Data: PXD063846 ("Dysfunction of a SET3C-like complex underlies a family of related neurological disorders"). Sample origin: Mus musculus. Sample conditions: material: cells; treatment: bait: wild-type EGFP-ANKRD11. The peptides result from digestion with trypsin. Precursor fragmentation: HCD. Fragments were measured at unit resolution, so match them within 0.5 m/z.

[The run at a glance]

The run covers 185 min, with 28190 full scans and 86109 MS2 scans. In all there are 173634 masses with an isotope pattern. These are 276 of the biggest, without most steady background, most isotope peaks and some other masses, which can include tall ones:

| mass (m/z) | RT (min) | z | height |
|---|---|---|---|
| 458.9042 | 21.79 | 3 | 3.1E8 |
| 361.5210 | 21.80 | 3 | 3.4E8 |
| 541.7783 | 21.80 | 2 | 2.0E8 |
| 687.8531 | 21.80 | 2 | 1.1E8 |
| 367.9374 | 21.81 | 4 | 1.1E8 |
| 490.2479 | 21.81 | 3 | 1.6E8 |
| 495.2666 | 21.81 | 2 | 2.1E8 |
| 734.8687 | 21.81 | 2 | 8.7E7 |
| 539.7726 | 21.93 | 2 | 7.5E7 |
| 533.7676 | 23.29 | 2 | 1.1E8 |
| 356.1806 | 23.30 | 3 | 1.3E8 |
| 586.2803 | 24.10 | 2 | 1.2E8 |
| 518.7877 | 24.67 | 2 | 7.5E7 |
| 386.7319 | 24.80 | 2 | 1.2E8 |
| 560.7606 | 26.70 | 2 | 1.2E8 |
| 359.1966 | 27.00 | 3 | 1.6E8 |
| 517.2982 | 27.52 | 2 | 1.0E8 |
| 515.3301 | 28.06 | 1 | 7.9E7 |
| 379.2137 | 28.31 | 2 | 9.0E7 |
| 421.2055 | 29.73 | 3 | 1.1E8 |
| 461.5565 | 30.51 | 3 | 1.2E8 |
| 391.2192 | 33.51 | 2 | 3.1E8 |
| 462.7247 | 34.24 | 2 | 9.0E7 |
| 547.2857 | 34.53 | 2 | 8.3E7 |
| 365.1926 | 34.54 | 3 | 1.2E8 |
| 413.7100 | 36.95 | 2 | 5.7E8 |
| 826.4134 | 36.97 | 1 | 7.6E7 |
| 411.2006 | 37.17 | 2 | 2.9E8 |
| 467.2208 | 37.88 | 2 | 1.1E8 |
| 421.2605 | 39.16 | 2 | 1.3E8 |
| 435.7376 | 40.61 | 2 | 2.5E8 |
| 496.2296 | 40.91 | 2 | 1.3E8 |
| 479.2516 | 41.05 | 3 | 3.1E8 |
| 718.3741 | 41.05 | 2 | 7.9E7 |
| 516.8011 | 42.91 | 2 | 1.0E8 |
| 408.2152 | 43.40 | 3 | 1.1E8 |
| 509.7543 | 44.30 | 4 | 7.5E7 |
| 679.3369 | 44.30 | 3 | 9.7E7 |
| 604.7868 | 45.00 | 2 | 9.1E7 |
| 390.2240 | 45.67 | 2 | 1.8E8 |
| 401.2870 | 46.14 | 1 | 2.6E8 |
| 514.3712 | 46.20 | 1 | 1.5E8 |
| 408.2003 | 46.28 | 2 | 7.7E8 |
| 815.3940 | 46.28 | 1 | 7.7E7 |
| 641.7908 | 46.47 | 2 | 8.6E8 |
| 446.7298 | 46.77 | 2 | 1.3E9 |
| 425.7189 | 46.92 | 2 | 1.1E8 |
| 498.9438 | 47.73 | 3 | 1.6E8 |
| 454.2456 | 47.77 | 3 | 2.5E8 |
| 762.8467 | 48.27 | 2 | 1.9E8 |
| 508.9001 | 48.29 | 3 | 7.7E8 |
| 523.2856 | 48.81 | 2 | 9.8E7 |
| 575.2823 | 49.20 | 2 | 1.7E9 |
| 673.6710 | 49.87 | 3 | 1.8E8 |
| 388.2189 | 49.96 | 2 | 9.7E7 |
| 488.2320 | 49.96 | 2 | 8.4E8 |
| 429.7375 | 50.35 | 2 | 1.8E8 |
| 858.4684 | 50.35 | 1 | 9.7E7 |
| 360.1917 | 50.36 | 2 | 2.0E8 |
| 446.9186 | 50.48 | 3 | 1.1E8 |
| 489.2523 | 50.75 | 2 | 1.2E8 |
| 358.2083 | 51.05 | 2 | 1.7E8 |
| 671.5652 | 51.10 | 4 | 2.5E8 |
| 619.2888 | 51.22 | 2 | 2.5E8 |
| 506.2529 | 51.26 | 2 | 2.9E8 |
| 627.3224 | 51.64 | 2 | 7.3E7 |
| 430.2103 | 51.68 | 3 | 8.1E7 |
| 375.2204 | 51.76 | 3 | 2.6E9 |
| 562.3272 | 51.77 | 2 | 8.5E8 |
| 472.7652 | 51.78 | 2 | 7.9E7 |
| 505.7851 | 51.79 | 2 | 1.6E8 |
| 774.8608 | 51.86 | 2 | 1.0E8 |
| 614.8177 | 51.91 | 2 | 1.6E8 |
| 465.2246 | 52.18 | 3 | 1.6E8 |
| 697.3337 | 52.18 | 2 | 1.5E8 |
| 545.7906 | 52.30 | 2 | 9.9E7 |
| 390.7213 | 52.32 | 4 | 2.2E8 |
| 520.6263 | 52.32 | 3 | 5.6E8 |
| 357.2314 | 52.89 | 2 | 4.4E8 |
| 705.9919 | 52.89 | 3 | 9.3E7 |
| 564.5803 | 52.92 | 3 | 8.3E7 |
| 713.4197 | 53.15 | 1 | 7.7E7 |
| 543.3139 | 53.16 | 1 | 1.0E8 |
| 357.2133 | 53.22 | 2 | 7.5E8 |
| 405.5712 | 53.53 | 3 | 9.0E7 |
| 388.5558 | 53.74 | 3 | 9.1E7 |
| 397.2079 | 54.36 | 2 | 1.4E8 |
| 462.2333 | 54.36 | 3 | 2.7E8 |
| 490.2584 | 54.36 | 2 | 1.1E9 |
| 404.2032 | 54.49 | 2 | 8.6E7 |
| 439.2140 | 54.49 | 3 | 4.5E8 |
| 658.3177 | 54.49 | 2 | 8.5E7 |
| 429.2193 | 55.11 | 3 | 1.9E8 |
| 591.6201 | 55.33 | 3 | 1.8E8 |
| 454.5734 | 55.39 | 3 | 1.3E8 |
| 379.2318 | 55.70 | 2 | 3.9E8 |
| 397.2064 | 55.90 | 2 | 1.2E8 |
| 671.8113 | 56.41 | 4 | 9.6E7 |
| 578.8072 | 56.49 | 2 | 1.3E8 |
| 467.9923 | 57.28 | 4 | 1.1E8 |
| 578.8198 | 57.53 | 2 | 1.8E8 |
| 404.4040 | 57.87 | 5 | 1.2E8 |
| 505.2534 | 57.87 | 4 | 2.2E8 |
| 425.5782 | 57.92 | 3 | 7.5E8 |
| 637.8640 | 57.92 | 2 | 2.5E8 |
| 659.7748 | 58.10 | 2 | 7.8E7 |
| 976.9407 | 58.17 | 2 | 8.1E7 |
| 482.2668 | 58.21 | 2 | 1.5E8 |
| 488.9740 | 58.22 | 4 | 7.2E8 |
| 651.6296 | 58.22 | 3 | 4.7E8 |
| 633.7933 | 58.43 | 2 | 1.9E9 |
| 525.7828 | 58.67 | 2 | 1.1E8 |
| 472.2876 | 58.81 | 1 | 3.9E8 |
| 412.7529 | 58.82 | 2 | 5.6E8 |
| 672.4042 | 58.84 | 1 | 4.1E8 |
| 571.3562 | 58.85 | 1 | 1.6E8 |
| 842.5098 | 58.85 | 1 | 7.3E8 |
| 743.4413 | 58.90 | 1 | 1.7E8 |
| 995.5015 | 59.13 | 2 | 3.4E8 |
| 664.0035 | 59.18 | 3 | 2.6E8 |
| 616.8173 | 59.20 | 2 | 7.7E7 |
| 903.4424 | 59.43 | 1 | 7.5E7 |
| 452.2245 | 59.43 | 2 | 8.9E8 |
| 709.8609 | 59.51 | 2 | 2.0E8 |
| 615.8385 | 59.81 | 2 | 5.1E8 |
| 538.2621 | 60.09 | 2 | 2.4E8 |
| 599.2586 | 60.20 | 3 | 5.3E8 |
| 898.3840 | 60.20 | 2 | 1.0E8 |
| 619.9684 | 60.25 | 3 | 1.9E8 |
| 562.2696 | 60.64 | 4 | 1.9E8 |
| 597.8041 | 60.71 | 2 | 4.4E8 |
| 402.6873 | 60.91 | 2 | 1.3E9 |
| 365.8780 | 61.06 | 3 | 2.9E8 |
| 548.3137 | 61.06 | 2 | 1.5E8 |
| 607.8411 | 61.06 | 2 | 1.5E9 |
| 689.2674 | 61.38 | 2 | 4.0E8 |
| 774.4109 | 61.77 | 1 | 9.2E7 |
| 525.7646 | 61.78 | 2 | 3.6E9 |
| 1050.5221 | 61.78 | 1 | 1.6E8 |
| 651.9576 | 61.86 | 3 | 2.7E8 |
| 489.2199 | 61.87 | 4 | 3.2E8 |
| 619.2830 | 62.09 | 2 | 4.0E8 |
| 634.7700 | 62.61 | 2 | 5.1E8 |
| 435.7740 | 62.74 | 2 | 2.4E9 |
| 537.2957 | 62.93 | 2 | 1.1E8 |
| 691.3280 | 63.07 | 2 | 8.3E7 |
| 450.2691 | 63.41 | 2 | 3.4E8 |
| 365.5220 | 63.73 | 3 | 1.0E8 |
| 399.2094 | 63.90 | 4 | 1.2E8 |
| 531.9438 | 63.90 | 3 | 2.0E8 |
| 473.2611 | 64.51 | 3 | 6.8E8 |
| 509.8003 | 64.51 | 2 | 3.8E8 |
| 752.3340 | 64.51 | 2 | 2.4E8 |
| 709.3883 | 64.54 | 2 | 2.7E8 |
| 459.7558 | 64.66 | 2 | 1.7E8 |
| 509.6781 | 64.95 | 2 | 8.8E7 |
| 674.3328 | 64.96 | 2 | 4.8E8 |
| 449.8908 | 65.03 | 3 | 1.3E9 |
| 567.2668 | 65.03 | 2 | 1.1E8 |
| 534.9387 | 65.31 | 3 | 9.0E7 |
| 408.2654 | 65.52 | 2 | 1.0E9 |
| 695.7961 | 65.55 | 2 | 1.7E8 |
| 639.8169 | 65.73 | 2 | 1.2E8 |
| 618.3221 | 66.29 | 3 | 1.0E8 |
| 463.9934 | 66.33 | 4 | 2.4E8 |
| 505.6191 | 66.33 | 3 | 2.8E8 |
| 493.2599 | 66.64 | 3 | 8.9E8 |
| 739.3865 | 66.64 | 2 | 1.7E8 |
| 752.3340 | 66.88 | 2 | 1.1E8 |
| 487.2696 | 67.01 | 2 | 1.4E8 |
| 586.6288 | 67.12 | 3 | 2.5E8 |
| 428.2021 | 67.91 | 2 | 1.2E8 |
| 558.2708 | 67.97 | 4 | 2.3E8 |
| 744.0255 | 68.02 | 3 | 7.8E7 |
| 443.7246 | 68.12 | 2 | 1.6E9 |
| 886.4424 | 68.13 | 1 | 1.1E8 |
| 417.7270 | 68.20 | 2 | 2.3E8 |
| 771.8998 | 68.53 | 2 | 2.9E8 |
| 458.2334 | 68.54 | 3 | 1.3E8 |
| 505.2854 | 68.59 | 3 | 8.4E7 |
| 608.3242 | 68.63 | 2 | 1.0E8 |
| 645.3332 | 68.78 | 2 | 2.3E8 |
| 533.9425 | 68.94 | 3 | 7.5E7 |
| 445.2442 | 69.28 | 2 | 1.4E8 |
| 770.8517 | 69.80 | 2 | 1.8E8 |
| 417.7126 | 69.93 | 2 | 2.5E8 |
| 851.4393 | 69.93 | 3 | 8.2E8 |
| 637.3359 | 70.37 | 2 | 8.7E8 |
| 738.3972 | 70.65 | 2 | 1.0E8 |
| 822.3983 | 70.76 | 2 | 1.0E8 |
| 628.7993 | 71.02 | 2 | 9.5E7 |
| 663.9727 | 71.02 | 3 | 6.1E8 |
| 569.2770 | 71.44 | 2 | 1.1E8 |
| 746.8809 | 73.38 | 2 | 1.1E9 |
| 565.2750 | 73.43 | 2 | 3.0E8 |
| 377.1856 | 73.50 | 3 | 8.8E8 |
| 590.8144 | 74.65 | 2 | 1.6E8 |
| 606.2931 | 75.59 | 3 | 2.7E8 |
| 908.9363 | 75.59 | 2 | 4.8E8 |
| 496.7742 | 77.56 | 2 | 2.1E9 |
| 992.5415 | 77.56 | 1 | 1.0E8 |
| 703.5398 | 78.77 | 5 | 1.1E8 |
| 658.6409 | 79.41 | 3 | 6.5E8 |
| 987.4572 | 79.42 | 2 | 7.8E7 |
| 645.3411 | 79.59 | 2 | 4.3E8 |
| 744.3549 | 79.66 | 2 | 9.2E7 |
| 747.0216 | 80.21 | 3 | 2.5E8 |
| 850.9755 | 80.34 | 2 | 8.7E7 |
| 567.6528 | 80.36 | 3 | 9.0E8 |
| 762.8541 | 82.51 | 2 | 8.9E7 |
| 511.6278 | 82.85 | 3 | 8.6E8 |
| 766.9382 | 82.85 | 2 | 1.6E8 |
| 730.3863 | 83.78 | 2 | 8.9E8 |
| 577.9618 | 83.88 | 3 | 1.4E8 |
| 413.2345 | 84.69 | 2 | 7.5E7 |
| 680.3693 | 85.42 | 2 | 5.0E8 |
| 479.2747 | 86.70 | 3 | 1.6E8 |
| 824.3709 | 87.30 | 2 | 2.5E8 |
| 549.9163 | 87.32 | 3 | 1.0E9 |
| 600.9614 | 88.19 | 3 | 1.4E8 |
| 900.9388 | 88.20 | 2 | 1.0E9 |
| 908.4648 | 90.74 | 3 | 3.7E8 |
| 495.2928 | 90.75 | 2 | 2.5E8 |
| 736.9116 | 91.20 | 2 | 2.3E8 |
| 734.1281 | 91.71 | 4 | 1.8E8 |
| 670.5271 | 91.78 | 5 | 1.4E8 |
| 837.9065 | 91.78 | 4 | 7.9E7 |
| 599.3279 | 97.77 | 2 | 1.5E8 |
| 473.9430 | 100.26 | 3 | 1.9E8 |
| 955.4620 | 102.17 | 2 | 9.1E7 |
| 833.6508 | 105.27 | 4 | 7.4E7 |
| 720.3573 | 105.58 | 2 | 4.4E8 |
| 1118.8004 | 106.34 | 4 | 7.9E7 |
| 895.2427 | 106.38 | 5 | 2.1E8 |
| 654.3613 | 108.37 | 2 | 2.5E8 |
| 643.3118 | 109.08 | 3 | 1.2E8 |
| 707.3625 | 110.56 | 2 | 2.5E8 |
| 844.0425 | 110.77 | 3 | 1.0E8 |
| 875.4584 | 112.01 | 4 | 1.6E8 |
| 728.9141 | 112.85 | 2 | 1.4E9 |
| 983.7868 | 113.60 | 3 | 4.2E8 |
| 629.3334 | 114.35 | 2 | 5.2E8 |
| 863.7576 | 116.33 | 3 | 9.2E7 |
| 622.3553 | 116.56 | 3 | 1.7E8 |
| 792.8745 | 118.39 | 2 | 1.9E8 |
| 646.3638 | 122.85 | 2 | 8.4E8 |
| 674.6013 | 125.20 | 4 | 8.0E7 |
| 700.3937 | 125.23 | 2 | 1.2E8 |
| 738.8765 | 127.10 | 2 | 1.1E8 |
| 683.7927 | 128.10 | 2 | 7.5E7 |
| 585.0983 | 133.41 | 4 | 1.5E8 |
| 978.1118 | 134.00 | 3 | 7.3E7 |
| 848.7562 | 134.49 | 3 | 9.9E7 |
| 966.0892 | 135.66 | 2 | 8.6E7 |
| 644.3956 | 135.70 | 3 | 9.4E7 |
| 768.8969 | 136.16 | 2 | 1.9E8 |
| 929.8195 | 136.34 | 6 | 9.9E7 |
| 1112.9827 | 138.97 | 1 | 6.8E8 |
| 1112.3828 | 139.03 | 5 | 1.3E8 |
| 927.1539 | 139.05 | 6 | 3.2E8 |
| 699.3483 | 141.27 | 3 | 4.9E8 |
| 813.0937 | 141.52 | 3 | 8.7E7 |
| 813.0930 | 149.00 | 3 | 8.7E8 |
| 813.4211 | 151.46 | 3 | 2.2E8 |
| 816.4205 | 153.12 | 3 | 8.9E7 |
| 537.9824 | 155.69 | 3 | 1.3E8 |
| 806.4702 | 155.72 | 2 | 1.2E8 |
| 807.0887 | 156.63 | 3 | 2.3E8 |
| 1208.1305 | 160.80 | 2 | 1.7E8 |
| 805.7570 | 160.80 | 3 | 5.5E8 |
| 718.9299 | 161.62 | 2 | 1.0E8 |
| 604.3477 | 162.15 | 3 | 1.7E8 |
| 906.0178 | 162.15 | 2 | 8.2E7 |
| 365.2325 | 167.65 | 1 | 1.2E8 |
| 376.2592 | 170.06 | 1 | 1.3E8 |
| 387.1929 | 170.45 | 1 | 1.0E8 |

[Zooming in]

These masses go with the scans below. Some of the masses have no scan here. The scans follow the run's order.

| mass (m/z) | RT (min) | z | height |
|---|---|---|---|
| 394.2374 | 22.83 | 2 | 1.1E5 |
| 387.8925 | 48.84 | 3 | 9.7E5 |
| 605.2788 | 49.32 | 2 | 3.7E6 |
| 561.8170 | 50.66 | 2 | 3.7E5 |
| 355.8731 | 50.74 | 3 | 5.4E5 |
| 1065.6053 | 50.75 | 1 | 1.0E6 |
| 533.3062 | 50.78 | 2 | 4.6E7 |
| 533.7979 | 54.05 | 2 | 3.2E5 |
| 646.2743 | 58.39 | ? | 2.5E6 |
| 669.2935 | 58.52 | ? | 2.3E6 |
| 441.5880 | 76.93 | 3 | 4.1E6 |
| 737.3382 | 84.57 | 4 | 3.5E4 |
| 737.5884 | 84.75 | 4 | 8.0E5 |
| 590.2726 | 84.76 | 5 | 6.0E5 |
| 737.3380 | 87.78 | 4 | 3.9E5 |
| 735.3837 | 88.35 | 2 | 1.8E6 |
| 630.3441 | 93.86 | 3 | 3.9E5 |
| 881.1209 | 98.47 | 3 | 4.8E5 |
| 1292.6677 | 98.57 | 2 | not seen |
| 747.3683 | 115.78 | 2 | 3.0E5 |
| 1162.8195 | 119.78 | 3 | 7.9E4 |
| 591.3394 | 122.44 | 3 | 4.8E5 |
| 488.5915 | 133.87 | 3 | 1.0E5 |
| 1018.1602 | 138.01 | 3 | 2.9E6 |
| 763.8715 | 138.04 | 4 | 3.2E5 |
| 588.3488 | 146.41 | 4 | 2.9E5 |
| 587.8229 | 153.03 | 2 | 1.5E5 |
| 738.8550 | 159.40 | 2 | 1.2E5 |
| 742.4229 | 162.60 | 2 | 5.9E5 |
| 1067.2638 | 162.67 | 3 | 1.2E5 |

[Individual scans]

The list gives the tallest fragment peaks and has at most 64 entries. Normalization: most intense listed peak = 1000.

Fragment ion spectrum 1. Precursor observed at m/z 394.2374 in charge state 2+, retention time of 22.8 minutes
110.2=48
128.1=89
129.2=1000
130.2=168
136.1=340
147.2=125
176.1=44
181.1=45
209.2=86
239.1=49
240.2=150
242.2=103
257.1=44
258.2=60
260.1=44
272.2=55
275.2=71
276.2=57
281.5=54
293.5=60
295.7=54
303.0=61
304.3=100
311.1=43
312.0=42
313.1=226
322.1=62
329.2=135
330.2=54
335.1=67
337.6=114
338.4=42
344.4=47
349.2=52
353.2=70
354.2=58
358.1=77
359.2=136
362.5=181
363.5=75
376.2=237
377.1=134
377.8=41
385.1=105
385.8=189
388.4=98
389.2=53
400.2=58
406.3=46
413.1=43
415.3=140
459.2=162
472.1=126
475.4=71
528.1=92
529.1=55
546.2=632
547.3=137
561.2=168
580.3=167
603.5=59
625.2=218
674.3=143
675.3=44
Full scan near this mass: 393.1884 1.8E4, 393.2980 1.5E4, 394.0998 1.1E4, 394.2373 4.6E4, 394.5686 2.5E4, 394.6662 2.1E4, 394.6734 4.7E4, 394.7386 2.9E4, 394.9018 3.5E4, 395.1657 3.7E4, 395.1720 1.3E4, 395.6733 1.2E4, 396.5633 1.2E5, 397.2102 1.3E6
Fragment assignments: 147.2 -> y(1); 260.1 -> y(2); 388.4 -> y(3); 475.4 -> y(4); 546.2 -> y(5); 242.2 -> b(2); 313.1 -> b(3); 400.2 -> b(4); 528.1 -> b(5); 129.2 -> y(1)-H2O; 385.1 -> parent-H2O++; 547.3 -> y(5) isotope
Call: QLASQLK
Confidence: strong
Other candidates: LKSPSQK (very weak)

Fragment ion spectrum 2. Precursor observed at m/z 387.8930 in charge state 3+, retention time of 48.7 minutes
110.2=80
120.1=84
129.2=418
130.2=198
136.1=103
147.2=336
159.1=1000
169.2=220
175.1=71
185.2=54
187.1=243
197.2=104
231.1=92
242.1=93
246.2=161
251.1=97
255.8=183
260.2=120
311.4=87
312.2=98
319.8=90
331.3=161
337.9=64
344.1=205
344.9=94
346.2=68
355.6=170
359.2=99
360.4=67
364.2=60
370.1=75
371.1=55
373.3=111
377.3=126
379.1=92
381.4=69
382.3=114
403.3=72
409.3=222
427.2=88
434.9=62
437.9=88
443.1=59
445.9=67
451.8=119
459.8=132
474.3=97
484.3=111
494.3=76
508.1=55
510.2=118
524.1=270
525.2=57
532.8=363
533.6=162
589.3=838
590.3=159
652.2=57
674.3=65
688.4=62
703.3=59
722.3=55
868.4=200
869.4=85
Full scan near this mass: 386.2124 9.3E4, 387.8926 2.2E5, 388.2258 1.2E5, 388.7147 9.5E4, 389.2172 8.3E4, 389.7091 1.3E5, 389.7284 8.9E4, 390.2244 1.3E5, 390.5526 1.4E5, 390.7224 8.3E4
Fragment assignments: 147.2 -> y(1); 260.2 -> y(2); 373.3 -> y(3); 187.1 -> y(3)++; 510.2 -> y(4); 255.8 -> y(4)++; 319.8 -> y(5)++; 377.3 -> y(6)++; 868.4 -> y(7); 434.9 -> y(7)++; 484.3 -> y(8)++; 532.8 -> y(9)++; 355.6 -> y(9)+++; 409.3 -> b(4); 524.1 -> b(5); 652.2 -> b(6); 451.8 -> b(8)++; 129.2 -> y(1)-H2O; 242.1 -> y(2)-H2O; 110.2 -> imm H; 525.2 -> b(5) isotope; 869.4 -> y(7) isotope
Call: PPVDDKHLLK
Confidence: very strong
Other candidates: -

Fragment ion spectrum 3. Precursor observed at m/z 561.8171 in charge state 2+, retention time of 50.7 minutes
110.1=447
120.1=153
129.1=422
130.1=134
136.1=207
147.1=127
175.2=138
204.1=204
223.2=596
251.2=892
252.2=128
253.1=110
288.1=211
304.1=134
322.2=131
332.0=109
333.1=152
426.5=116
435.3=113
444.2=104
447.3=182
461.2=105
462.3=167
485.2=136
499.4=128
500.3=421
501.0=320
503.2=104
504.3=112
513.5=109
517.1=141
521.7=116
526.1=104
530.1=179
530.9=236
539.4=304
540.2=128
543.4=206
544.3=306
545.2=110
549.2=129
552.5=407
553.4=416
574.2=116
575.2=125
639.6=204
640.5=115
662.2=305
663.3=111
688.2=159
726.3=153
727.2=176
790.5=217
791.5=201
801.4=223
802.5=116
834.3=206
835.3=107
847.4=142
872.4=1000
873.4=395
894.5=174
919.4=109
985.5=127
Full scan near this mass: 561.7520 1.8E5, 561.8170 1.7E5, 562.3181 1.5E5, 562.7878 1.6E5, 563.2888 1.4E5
Fragment assignments: 147.1 -> y(1); 333.1 -> y(2); 461.2 -> y(3); 574.2 -> y(4); 688.2 -> y(5); 801.4 -> y(6); 872.4 -> y(7); 985.5 -> y(8); 251.2 -> b(2); 322.2 -> b(3); 435.3 -> b(4); 549.2 -> b(5); 662.2 -> b(6); 790.5 -> b(7); 129.1 -> y(1)-H2O; 444.2 -> y(3)-NH3; 304.1 -> b(3)-H2O; 223.2 -> a(2); 552.5 -> parent-H2O++; 663.3 -> b(6) isotope; 802.5 -> y(6) isotope; 873.4 -> y(7) isotope
Call: HLALNLQE[Carbamidomethyl]K
Confidence: moderate
Other candidates: -

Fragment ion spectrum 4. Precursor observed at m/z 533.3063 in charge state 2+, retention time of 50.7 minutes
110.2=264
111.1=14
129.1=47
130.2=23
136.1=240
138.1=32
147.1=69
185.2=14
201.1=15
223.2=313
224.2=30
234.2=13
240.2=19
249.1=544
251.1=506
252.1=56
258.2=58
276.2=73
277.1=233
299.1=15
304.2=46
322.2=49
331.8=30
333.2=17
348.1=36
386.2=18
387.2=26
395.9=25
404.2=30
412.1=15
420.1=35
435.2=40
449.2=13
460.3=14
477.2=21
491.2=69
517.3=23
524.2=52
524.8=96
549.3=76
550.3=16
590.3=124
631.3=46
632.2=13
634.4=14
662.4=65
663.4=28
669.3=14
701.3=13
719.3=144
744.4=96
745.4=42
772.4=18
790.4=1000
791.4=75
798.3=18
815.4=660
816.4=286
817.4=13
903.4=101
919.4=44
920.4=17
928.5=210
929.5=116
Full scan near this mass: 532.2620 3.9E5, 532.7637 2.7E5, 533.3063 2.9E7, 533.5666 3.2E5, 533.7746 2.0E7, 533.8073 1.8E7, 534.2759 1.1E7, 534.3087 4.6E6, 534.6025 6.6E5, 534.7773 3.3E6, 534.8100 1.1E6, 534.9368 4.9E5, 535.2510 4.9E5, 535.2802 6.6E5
Fragment assignments: 147.1 -> y(1); 276.2 -> y(2); 404.2 -> y(3); 517.3 -> y(4); 631.3 -> y(5); 744.4 -> y(6); 815.4 -> y(7); 928.5 -> y(8); 251.1 -> b(2); 322.2 -> b(3); 435.2 -> b(4); 549.3 -> b(5); 662.4 -> b(6); 790.4 -> b(7); 919.4 -> b(8); 129.1 -> y(1)-H2O; 258.2 -> y(2)-H2O; 387.2 -> y(3)-NH3; 304.2 -> b(3)-H2O; 223.2 -> a(2); 550.3 -> b(5) isotope; 632.2 -> y(5) isotope; 663.4 -> b(6) isotope; 745.4 -> y(6) isotope; 791.4 -> b(7) isotope; 816.4 -> y(7) isotope; 920.4 -> b(8) isotope; 929.5 -> y(8) isotope
Call: HLALNLQEK
Confidence: very strong
Other candidates: -

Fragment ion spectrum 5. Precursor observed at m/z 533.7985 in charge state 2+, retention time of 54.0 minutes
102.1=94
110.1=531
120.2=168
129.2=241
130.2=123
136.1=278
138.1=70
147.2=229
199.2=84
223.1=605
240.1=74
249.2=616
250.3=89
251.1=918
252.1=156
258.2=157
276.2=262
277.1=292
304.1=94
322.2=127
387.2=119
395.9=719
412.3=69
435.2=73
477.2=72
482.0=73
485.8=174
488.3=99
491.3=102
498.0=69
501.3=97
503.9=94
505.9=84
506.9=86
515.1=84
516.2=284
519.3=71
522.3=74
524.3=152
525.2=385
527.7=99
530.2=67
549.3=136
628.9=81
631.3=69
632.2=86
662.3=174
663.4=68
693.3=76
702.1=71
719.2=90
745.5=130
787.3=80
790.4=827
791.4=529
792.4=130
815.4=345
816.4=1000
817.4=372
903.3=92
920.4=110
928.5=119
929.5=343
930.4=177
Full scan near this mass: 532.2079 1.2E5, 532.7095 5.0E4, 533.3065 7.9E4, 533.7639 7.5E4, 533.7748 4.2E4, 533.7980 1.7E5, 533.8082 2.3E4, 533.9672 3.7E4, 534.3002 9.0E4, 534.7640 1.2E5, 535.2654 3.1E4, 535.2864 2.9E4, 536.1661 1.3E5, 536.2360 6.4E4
Relative to scan 4, this peptide measures about 0.98 Da heavier. Recurring here: that scan's b(2), b(3), b(4), b(5), b(6), y(1) and y(2).
Fragment assignments: 147.2 -> y(1); 276.2 -> y(2); 632.2 -> y(5); 745.5 -> y(6); 816.4 -> y(7); 929.5 -> y(8); 251.1 -> b(2); 322.2 -> b(3); 435.2 -> b(4); 549.3 -> b(5); 662.3 -> b(6); 920.4 -> b(8); 304.1 -> b(3)-H2O; 903.3 -> b(8)-NH3; 223.1 -> a(2); 525.2 -> parent-H2O++; 663.4 -> b(6) isotope; 817.4 -> y(7) isotope; 930.4 -> y(8) isotope
Call: HLALNLQ[Deamidated]EK
Confidence: strong
Other candidates: -

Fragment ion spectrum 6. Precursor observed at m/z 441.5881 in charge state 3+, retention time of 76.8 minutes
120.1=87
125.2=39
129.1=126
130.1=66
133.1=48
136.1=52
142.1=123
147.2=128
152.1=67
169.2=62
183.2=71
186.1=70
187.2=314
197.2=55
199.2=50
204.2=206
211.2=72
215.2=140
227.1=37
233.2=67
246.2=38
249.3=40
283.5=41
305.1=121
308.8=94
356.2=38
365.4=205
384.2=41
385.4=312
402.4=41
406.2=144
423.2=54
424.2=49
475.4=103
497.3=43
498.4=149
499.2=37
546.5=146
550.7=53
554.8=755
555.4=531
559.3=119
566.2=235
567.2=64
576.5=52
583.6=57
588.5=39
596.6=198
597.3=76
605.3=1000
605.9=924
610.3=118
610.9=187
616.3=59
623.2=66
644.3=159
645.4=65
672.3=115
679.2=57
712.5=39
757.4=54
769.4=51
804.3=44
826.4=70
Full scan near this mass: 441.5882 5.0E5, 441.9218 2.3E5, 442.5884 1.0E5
Fragment assignments: no assignments
Call: unassigned

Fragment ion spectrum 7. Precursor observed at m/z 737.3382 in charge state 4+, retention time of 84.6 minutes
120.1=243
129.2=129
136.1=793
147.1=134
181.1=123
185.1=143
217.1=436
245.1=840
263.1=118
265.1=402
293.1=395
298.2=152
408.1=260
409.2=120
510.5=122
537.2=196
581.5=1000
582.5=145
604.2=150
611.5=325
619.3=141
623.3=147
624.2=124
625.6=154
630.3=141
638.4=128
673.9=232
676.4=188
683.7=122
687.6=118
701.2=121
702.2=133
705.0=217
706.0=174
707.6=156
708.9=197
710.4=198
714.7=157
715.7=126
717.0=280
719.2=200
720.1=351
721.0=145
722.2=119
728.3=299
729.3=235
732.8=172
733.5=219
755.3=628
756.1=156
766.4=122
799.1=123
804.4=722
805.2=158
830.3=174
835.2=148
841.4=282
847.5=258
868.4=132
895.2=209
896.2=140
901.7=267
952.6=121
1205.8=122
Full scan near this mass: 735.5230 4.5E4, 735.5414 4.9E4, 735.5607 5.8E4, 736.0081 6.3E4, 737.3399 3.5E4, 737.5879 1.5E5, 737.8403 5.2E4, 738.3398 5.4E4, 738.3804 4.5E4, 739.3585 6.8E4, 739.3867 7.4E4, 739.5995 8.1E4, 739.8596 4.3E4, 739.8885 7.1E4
Compared with scan 2, this peptide measures about 1784.67 Da heavier. Recurring here: that scan's y(1), y(4) and y(7).
Fragment assignments: 147.1 -> y(1); 510.5 -> y(4); 638.4 -> y(5); 868.4 -> y(7); 581.5 -> y(10)++; 708.9 -> y(12)++; 766.4 -> y(13)++; 895.2 -> y(15)++; 952.6 -> y(16)++; 673.9 -> y(17)+++; 717.0 -> y(18)+++; 755.3 -> y(19)+++; 1205.8 -> y(20)++; 804.4 -> y(20)+++; 901.7 -> y(22)+++; 245.1 -> b(2); 408.1 -> b(3); 537.2 -> b(4); 129.2 -> y(1)-H2O; 217.1 -> a(2); 120.1 -> imm F; 136.1 -> imm Y
Call: DEYEFDEDDEQDRVPPVDDKHLLK
Confidence: very strong
Other candidates: -

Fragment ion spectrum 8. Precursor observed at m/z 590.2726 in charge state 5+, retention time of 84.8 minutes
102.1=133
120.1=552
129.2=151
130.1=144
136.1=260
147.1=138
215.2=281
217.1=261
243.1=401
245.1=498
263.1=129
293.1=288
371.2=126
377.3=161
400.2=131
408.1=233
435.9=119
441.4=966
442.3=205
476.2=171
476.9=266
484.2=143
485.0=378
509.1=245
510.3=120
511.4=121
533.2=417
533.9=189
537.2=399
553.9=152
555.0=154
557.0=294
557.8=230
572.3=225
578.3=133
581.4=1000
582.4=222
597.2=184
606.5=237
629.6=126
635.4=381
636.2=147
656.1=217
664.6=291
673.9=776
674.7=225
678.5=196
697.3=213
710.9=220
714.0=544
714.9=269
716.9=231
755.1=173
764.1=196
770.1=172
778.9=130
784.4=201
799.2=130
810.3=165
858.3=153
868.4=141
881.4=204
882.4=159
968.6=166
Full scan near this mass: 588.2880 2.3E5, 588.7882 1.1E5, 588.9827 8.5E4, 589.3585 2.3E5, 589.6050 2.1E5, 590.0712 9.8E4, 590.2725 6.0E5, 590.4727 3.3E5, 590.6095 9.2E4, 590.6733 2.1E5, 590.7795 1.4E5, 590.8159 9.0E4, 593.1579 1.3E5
Fragment assignments: 147.1 -> y(1); 377.3 -> y(6)++; 868.4 -> y(7); 533.2 -> y(9)++; 581.4 -> y(10)++; 597.2 -> y(15)+++; 635.4 -> y(16)+++; 673.9 -> y(17)+++; 245.1 -> b(2); 408.1 -> b(3); 537.2 -> b(4); 799.2 -> b(6); 129.2 -> y(1)-H2O; 217.1 -> a(2); 120.1 -> imm F; 136.1 -> imm Y
Call: DEYEFDEDDEQDRVPPVDDKHLLK isolated at M+1
Confidence: very strong
Other candidates: -

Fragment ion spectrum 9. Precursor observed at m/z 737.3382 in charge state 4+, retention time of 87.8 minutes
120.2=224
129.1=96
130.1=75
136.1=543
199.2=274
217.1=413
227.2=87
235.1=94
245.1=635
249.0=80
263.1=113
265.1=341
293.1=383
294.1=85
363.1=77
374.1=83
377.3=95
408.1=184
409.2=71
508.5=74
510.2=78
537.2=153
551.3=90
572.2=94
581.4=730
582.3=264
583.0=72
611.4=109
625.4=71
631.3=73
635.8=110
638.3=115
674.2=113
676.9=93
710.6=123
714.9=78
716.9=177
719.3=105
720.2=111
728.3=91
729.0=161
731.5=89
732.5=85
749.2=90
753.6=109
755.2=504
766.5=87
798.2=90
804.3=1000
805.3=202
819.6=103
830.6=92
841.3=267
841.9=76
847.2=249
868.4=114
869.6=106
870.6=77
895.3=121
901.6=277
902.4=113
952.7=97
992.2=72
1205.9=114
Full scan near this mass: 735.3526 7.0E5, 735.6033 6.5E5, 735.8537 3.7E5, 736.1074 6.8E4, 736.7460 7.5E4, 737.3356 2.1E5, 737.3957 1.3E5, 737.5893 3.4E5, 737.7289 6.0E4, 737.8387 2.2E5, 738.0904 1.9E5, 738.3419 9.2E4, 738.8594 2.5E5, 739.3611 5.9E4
Same precursor as scan 7, but 3 min later. Recurring here: that scan's y(13)++, y(15)++, y(16)++, y(18)+++, y(19)+++, y(20)++, y(20)+++ and y(22)+++.
Fragment assignments: 510.2 -> y(4); 753.6 -> y(6); 377.3 -> y(6)++; 868.4 -> y(7); 581.4 -> y(10)++; 766.5 -> y(13)++; 830.6 -> y(14)++; 895.3 -> y(15)++; 952.7 -> y(16)++; 716.9 -> y(18)+++; 755.2 -> y(19)+++; 1205.9 -> y(20)++; 804.3 -> y(20)+++; 847.2 -> y(21)+++; 901.6 -> y(22)+++; 245.1 -> b(2); 408.1 -> b(3); 537.2 -> b(4); 129.1 -> y(1)-H2O; 217.1 -> a(2); 120.2 -> imm F; 136.1 -> imm Y; 409.2 -> b(3) isotope
Call: DEYEFDEDDEQDRVPPVDDKHLLK
Confidence: very strong
Other candidates: -

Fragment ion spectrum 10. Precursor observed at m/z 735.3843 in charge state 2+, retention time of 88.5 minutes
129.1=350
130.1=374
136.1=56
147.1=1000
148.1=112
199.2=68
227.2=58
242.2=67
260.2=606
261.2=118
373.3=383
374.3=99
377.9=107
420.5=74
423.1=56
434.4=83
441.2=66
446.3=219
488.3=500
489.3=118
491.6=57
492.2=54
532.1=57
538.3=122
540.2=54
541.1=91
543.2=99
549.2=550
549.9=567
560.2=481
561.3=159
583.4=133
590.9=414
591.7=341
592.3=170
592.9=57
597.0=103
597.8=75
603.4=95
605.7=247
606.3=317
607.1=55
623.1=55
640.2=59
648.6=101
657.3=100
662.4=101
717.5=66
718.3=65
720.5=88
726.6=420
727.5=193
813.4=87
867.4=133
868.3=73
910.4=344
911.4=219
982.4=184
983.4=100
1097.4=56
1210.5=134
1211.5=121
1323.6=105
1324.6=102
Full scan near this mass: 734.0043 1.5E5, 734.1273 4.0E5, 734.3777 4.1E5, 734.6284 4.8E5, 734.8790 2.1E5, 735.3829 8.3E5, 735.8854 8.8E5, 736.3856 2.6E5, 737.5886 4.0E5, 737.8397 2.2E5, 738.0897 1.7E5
Fragment assignments: 147.1 -> y(1); 260.2 -> y(2); 373.3 -> y(3); 488.3 -> y(4); 603.4 -> y(5); 813.4 -> y(7); 910.4 -> y(8); 590.9 -> y(10)++; 648.6 -> y(11)++; 446.3 -> b(4); 560.2 -> b(5); 657.3 -> b(6); 377.9 -> b(7)++; 867.4 -> b(8); 434.4 -> b(8)++; 982.4 -> b(9); 491.6 -> b(9)++; 1097.4 -> b(10); 549.2 -> b(10)++; 1210.5 -> b(11); 1323.6 -> b(12); 662.4 -> b(12)++; 129.1 -> y(1)-H2O; 242.2 -> y(2)-H2O; 543.2 -> b(5)-NH3; 640.2 -> b(6)-NH3; 532.1 -> a(5); 726.6 -> parent-H2O++; 374.3 -> y(3) isotope; 489.3 -> y(4) isotope; 561.3 -> b(5) isotope; 868.3 -> b(8) isotope; 911.4 -> y(8) isotope; 983.4 -> b(9) isotope; 1211.5 -> b(11) isotope; 1324.6 -> b(12) isotope
Call: SSDRNPPIDDLIK
Confidence: very strong
Other candidates: -

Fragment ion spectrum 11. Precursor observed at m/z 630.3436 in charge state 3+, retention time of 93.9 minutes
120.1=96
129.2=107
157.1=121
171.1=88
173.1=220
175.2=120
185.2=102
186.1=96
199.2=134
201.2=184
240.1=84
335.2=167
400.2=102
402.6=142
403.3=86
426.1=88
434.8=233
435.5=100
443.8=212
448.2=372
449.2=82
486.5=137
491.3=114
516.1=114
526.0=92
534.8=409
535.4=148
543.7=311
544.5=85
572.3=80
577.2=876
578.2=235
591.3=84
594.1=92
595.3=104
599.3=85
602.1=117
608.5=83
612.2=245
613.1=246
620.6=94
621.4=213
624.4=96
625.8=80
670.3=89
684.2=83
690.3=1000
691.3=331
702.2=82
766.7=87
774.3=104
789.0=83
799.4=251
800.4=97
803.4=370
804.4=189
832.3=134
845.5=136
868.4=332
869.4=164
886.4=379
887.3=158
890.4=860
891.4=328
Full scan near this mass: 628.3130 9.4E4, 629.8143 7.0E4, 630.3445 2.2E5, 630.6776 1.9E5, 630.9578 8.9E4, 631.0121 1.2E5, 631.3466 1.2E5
Fragment assignments: 175.2 -> y(1); 335.2 -> y(2); 448.2 -> y(3); 577.2 -> y(4); 690.3 -> y(5); 803.4 -> y(6); 890.4 -> y(7); 185.2 -> b(2); 599.3 -> b(6); 670.3 -> b(7); 799.4 -> b(8); 400.2 -> b(8)++; 886.4 -> b(9); 443.8 -> b(9)++; 543.7 -> b(11)++; 868.4 -> b(9)-H2O; 491.3 -> b(10)-H2O++; 534.8 -> b(11)-H2O++; 157.1 -> a(2) or y(1)-H2O; 624.4 -> parent-H2O+++; 449.2 -> y(3) isotope; 578.2 -> y(4) isotope; 691.3 -> y(5) isotope; 800.4 -> b(8) isotope; 804.4 -> y(6) isotope; 869.4 -> b(9)-H2O isotope; 887.3 -> b(9) isotope; 891.4 -> y(7) isotope
Call: ALAK[Carbamidomethyl]TGAESISLLELC[Carbamidomethyl]R
Confidence: weak
Other candidates: [Carbamidomethyl]-ALAKTGAESISLLELC[Carbamidomethyl]R (very weak)

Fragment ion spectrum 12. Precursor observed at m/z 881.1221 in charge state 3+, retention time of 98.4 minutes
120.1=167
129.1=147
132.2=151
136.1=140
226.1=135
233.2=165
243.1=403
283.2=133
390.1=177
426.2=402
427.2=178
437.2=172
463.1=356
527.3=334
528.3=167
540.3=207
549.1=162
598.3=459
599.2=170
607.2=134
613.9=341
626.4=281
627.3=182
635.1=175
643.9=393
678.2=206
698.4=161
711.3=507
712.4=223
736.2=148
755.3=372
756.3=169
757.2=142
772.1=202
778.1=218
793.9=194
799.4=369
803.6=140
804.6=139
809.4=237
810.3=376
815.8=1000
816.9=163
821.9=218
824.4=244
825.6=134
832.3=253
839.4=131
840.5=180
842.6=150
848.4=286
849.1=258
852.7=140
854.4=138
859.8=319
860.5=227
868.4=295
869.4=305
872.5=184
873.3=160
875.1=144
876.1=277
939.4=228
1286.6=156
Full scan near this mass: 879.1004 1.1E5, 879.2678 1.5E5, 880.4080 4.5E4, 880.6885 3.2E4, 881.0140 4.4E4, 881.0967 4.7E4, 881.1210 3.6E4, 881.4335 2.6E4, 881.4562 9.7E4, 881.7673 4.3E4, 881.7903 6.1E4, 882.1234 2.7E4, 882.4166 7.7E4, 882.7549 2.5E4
Fragment assignments: 426.2 -> y(4); 527.3 -> y(5); 598.3 -> y(6); 711.3 -> y(7); 824.4 -> y(8); 939.4 -> y(9); 1286.6 -> y(12); 643.9 -> y(12)++; 626.4 -> b(5); 755.3 -> b(6); 868.4 -> b(7); 613.9 -> b(10)++; 678.2 -> b(11)++; 799.4 -> b(13)-H2O++; 840.5 -> a(7); 875.1 -> parent-H2O+++; 136.1 -> imm Y; 599.2 -> y(6) isotope; 712.4 -> y(7) isotope; 756.3 -> b(6) isotope; 825.6 -> y(8) isotope
Call: K[Carbamidomethyl]QQAIELTQEEPYSDIIATPGPR
Confidence: weak
Other candidates: -

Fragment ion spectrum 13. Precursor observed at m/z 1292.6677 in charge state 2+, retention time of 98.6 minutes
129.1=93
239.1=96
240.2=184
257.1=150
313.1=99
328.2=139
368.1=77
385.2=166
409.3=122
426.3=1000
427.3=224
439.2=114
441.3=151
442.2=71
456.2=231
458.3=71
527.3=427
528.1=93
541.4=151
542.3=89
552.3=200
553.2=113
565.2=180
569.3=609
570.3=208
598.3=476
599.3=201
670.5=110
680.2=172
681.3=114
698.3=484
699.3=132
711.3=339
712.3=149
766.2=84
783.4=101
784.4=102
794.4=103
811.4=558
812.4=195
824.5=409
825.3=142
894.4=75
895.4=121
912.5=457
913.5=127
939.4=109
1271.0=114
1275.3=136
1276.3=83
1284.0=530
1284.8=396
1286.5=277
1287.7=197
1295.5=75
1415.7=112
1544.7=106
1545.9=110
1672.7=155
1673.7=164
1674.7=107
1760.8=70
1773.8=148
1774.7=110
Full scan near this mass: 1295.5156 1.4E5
Fragment assignments: 426.3 -> y(4); 527.3 -> y(5); 598.3 -> y(6); 711.3 -> y(7); 824.5 -> y(8); 939.4 -> y(9); 1286.5 -> y(12); 1415.7 -> y(13); 1544.7 -> y(14); 1672.7 -> y(15); 1773.8 -> y(16); 257.1 -> b(2); 385.2 -> b(3); 456.2 -> b(4); 569.3 -> b(5); 698.3 -> b(6); 811.4 -> b(7); 912.5 -> b(8); 1760.8 -> b(15); 409.3 -> y(4)-NH3; 239.1 -> b(2)-H2O; 240.2 -> b(2)-NH3; 368.1 -> b(3)-NH3; 439.2 -> b(4)-NH3; 552.3 -> b(5)-NH3; 680.2 -> b(6)-H2O; 794.4 -> b(7)-NH3; 894.4 -> b(8)-H2O; 895.4 -> b(8)-NH3; 541.4 -> a(5); 783.4 -> a(7); 1284.0 -> parent-H2O++; 427.3 -> y(4) isotope; 528.1 -> y(5) isotope; 570.3 -> b(5) isotope; 599.3 -> y(6) isotope; 699.3 -> b(6) isotope; 712.3 -> y(7) isotope; 812.4 -> b(7) isotope; 825.3 -> y(8) isotope; 913.5 -> b(8) isotope; 1287.7 -> y(12) isotope; 1545.9 -> y(14) isotope; 1673.7 -> y(15) isotope; 1774.7 -> y(16) isotope
Call: KQQAIELTQEEPYSDIIATPGPR
Confidence: very strong
Other candidates: -

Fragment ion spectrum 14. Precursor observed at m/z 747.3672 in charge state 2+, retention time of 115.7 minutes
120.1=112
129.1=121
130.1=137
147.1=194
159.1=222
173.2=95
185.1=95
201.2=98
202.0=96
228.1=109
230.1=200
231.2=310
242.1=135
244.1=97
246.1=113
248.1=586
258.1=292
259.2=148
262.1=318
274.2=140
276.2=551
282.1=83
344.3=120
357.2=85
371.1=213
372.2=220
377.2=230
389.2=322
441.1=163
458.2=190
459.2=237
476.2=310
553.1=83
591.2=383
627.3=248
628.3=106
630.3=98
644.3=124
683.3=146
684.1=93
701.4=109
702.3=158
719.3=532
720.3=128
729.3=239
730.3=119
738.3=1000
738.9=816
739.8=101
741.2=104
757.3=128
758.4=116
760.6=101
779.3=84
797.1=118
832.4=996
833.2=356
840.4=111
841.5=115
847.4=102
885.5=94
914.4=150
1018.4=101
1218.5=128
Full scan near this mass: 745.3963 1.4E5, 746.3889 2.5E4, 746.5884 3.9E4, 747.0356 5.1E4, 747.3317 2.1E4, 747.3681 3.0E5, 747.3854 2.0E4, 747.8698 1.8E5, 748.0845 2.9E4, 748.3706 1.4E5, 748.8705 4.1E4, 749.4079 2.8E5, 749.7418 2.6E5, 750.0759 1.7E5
Fragment assignments: 147.1 -> y(1); 262.1 -> y(2); 377.2 -> y(3); 591.2 -> y(5); 719.3 -> y(6); 832.4 -> y(7); 1218.5 -> y(10); 683.3 -> y(11)++; 276.2 -> b(2); 389.2 -> b(3); 129.1 -> y(1)-H2O; 244.1 -> y(2)-H2O; 258.1 -> b(2)-H2O; 371.1 -> b(3)-H2O; 372.2 -> b(3)-NH3; 644.3 -> b(5)-H2O; 757.3 -> b(6)-H2O; 885.5 -> b(7)-H2O; 248.1 -> a(2); 458.2 -> b(4)-H2O or y(4)-H2O; 459.2 -> b(4)-NH3 or y(4)-NH3; 476.2 -> y(4) or b(4); 1018.4 -> y(8) or b(8); 738.3 -> parent-H2O++; 120.1 -> imm F; 159.1 -> imm W; 720.3 -> y(6) isotope; 833.2 -> y(7) isotope
Call: QFISWLQDVDDK
Confidence: very strong
Other candidates: -

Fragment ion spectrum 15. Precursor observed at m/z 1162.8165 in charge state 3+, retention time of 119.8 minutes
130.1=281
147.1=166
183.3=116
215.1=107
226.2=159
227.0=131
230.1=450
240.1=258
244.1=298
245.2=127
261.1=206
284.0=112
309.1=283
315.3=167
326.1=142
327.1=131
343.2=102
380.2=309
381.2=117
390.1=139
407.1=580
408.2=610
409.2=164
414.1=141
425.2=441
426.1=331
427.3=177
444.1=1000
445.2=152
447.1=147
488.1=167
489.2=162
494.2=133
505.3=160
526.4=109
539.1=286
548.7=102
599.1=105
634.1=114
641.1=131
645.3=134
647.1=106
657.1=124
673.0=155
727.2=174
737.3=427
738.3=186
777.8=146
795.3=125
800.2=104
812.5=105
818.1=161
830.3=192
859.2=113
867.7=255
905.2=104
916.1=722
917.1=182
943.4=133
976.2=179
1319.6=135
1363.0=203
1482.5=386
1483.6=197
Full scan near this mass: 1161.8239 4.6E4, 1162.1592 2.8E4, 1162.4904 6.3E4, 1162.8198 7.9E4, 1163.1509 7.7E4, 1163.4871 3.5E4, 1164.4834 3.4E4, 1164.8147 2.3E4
Fragment assignments: no assignments
Call: not identified

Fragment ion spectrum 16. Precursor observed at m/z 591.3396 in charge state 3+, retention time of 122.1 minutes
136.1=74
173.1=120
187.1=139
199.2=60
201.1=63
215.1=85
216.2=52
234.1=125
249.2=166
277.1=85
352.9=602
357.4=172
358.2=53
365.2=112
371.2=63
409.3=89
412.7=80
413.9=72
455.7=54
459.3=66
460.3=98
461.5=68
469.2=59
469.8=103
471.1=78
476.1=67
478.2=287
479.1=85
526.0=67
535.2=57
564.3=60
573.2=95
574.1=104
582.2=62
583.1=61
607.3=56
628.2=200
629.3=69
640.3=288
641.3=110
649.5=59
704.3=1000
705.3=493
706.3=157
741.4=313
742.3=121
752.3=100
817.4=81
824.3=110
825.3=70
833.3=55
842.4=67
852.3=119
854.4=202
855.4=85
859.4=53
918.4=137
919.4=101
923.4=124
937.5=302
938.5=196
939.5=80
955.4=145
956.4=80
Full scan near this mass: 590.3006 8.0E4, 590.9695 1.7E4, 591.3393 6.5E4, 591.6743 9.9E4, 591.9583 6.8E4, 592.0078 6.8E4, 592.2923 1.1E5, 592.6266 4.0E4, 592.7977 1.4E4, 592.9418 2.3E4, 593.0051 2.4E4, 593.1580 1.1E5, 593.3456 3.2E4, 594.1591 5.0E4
Fragment assignments: 234.1 -> y(2); 460.3 -> y(4); 607.3 -> y(5); 704.3 -> y(6); 352.9 -> y(6)++; 817.4 -> y(7); 409.3 -> y(7)++; 918.4 -> y(8); 573.2 -> y(10)++; 215.1 -> b(2); 628.2 -> b(5); 741.4 -> b(6); 371.2 -> b(6)++; 854.4 -> b(7); 955.4 -> b(8); 478.2 -> b(8)++; 937.5 -> b(8)-H2O; 187.1 -> a(2); 629.3 -> b(5) isotope; 705.3 -> y(6) isotope; 742.3 -> b(6) isotope; 855.4 -> b(7) isotope; 919.4 -> y(8) isotope; 938.5 -> b(8)-H2O isotope; 956.4 -> b(8) isotope
Call: LTEHFIITLPM[Oxidation]LLSK
Confidence: very strong
Other candidates: -

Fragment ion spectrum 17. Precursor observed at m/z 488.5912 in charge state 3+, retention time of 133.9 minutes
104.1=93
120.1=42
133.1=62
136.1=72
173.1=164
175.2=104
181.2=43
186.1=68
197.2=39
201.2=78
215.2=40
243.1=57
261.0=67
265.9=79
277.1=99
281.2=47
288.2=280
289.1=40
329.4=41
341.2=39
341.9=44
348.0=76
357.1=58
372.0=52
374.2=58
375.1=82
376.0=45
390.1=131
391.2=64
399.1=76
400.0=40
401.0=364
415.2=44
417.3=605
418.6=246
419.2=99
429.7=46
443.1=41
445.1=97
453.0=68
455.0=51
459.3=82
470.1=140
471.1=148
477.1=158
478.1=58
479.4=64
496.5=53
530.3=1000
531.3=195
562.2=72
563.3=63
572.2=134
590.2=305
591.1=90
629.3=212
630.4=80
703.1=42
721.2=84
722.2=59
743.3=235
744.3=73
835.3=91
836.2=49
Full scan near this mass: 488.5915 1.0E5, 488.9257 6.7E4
Fragment assignments: 175.2 -> y(1); 288.2 -> y(2); 417.3 -> y(3); 530.3 -> y(4); 629.3 -> y(5); 743.3 -> y(6); 201.2 -> b(2); 348.0 -> b(3); 477.1 -> b(4); 590.2 -> b(5); 721.2 -> b(6); 835.3 -> b(7); 418.6 -> b(7)++; 572.2 -> b(5)-H2O; 173.1 -> a(2); 104.1 -> imm M; 478.1 -> b(4) isotope; 531.3 -> y(4) isotope; 591.1 -> b(5) isotope; 630.4 -> y(5) isotope; 744.3 -> y(6) isotope; 836.2 -> b(7) isotope
Call: SIM[Oxidation]ELMNVLELR
Confidence: very strong
Other candidates: -

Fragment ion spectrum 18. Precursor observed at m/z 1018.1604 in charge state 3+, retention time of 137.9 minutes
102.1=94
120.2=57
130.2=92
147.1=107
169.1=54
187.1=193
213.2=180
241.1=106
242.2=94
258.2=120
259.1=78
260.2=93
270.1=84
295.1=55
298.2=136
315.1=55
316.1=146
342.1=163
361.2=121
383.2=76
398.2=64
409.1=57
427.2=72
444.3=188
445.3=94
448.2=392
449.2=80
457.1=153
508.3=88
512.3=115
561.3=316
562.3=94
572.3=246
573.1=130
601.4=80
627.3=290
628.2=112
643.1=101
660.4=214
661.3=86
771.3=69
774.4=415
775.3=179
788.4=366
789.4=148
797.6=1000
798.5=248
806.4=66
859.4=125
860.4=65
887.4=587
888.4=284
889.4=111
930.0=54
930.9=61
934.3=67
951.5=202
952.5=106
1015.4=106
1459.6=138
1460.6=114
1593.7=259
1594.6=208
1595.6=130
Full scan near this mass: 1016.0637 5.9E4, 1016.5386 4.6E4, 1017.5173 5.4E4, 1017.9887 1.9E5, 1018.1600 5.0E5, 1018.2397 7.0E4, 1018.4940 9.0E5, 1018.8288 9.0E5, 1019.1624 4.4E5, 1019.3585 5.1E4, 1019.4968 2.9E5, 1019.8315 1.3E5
Fragment assignments: 147.1 -> y(1); 260.2 -> y(2); 361.2 -> y(3); 448.2 -> y(4); 561.3 -> y(5); 660.4 -> y(6); 788.4 -> y(7); 951.5 -> y(8); 1593.7 -> y(14); 797.6 -> y(14)++; 270.1 -> b(2); 383.2 -> b(3); 512.3 -> b(4); 627.3 -> b(5); 774.4 -> b(6); 887.4 -> b(7); 444.3 -> b(7)++; 1015.4 -> b(8); 508.3 -> b(8)++; 601.4 -> b(10)++; 1459.6 -> b(12); 771.3 -> y(7)-NH3; 120.2 -> imm F; 449.2 -> y(4) isotope; 562.3 -> y(5) isotope; 628.2 -> b(5) isotope; 661.3 -> y(6) isotope; 775.3 -> b(6) isotope; 789.4 -> y(7) isotope; 888.4 -> b(7) isotope; 952.5 -> y(8) isotope; 1460.6 -> b(12) isotope; 1594.6 -> y(14) isotope
Call: RLLEDFLQEGEEPDEDDAYQVLSTLK
Confidence: very strong
Other candidates: -

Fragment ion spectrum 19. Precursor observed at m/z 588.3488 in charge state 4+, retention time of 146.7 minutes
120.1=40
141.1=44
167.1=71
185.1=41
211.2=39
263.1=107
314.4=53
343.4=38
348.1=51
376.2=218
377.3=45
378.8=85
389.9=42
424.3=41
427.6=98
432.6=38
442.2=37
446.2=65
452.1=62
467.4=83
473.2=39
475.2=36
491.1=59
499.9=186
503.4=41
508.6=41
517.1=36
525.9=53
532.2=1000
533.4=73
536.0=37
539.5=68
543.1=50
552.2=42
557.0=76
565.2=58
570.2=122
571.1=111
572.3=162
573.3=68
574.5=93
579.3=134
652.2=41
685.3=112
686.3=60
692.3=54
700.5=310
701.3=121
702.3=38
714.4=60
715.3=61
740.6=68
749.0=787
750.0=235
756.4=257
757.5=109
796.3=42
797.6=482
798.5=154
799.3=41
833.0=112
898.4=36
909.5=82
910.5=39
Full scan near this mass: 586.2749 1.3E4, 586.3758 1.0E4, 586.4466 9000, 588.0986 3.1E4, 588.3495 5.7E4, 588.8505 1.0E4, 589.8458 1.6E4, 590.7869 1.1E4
Fragment assignments: no assignments
Call: none found

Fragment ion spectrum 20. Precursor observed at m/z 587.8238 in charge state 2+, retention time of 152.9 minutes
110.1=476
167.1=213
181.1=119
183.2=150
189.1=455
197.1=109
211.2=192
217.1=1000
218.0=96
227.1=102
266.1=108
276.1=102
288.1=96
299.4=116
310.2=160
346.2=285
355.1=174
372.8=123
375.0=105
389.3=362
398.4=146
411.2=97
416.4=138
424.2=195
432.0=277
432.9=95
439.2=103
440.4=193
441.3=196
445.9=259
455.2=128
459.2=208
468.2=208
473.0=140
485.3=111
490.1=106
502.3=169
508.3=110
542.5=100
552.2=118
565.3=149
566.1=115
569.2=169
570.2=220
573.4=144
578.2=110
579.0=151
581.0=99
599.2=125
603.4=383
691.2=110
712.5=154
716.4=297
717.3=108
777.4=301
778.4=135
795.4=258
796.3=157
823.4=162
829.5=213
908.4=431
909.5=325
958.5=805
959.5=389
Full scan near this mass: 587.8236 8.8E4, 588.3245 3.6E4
Fragment assignments: 716.4 -> y(6); 829.5 -> y(7); 958.5 -> y(8); 217.1 -> b(2); 441.3 -> y(4)-H2O; 189.1 -> a(2); 346.2 -> y(3) or b(3); 459.2 -> b(4) or y(4); 579.0 -> parent-H2O++; 717.3 -> y(6) isotope; 959.5 -> y(8) isotope
Call: ESELTRLQAK
Confidence: strong
Other candidates: -

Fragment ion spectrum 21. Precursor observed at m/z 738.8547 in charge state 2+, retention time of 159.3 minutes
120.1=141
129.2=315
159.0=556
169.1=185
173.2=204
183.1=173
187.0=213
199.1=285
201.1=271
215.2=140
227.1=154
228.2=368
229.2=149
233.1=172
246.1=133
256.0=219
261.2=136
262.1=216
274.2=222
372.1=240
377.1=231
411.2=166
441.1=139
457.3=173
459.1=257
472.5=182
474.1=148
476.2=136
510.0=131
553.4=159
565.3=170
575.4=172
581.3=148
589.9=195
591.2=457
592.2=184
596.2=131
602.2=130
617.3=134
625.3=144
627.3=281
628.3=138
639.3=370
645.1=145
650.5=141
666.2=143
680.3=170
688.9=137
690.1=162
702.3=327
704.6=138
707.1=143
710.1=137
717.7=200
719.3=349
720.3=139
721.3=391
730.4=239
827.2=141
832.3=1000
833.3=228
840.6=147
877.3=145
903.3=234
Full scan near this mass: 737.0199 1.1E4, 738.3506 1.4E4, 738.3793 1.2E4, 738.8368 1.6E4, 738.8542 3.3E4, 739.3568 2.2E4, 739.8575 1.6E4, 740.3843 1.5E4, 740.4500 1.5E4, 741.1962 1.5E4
Compared with scan 14, the neutral mass is about 17.03 Da lighter. The peaks in common include that scan's y(2), y(3), y(5), y(6) and y(7). Moved by the same mass: scan 14's b(3) to 372.1.
Fragment assignments: 262.1 -> y(2); 377.1 -> y(3); 476.2 -> y(4); 591.2 -> y(5); 719.3 -> y(6); 832.3 -> y(7); 553.4 -> y(9)++; 372.1 -> b(3); 459.1 -> b(4); 645.1 -> b(5); 441.1 -> b(4)-H2O; 627.3 -> b(5)-H2O; 617.3 -> a(5); 120.1 -> imm F; 159.0 -> imm W; 592.2 -> y(5) isotope; 628.3 -> b(5)-H2O isotope; 720.3 -> y(6) isotope; 833.3 -> y(7) isotope
Call: [Gln->pyro-Glu]-QFISWLQDVDDK
Confidence: very strong
Other candidates: -

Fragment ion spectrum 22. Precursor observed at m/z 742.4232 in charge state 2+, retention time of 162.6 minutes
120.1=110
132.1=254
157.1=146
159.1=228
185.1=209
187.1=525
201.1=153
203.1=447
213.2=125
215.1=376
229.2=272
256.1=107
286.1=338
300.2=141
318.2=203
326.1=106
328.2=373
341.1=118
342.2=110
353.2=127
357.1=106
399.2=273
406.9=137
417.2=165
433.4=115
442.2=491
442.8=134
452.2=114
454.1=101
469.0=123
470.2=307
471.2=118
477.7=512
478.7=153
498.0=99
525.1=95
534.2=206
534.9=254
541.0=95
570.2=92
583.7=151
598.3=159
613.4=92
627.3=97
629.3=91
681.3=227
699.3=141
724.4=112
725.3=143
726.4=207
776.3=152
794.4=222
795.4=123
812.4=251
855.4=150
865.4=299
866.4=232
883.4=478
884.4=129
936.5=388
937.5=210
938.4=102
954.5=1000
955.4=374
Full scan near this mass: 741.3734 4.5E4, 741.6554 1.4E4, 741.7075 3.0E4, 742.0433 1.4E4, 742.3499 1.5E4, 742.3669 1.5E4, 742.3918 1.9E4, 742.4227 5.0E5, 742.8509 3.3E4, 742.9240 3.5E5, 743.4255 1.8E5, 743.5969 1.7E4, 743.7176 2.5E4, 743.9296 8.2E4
Fragment assignments: 132.1 -> y(1); 203.1 -> y(2); 318.2 -> y(3); 417.2 -> y(4); 229.2 -> b(2); 342.2 -> b(3); 470.2 -> b(4); 598.3 -> b(5); 699.3 -> b(6); 812.4 -> b(7); 883.4 -> b(8); 954.5 -> b(9); 185.1 -> y(2)-H2O; 399.2 -> y(4)-H2O; 452.2 -> b(4)-H2O; 681.3 -> b(6)-H2O; 794.4 -> b(7)-H2O; 865.4 -> b(8)-H2O; 936.5 -> b(9)-H2O; 201.1 -> a(2); 570.2 -> a(5); 471.2 -> b(4) isotope; 884.4 -> b(8) isotope; 955.4 -> b(9) isotope
Call: EVIQQTLAAIVDAI
Confidence: very strong
Other candidates: -

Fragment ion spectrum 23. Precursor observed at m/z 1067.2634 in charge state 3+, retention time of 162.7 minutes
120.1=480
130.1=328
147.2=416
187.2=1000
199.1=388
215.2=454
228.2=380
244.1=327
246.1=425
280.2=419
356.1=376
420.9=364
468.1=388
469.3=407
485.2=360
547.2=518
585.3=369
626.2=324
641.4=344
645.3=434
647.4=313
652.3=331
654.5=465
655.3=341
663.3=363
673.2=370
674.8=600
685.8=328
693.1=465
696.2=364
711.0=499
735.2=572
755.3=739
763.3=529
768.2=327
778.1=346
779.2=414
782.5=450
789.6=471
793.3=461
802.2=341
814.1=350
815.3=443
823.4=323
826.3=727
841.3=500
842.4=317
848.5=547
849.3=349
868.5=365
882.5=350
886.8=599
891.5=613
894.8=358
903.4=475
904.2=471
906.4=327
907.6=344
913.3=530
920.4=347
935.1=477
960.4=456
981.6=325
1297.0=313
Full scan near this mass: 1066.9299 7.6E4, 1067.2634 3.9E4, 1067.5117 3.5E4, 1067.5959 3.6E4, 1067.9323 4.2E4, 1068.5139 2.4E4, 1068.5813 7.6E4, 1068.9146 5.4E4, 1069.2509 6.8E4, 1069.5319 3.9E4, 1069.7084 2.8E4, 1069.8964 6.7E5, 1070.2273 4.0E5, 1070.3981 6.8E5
Fragment assignments: no assignments
Call: none found

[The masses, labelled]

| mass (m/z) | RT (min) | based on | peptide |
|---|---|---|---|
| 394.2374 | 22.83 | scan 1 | QLASQLK |
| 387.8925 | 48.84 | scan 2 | PPVDDKHLLK |
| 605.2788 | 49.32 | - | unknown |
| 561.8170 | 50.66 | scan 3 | HLALNLQE[Carbamidomethyl]K (uncertain) |
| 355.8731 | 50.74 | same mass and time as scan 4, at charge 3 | HLALNLQEK |
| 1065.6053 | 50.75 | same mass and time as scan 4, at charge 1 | HLALNLQEK |
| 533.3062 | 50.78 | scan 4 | HLALNLQEK |
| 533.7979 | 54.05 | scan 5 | HLALNLQ[Deamidated]EK |
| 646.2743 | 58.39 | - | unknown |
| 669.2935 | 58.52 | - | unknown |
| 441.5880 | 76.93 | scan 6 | unknown |
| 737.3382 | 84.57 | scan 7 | DEYEFDEDDEQDRVPPVDDKHLLK |
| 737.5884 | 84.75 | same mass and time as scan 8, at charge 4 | DEYEFDEDDEQDRVPPVDDKHLLK isolated at M+1 |
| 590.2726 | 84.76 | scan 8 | DEYEFDEDDEQDRVPPVDDKHLLK isolated at M+1 |
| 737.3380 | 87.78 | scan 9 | DEYEFDEDDEQDRVPPVDDKHLLK |
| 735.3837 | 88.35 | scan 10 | SSDRNPPIDDLIK |
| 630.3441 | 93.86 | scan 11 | ALAK[Carbamidomethyl]TGAESISLLELC[Carbamidomethyl]R (uncertain) |
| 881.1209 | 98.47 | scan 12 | K[Carbamidomethyl]QQAIELTQEEPYSDIIATPGPR (only a guess) |
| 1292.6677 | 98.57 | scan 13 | KQQAIELTQEEPYSDIIATPGPR |
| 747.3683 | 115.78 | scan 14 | QFISWLQDVDDK |
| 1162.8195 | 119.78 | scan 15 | unknown |
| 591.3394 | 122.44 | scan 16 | LTEHFIITLPM[Oxidation]LLSK |
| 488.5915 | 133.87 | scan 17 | SIM[Oxidation]ELMNVLELR |
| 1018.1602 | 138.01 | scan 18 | RLLEDFLQEGEEPDEDDAYQVLSTLK |
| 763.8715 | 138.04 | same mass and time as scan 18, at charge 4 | RLLEDFLQEGEEPDEDDAYQVLSTLK |
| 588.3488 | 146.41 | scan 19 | unknown |
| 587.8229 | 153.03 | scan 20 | ESELTRLQAK |
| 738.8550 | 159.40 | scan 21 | [Gln->pyro-Glu]-QFISWLQDVDDK |
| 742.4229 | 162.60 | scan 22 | EVIQQTLAAIVDAI |
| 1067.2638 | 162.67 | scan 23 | unknown |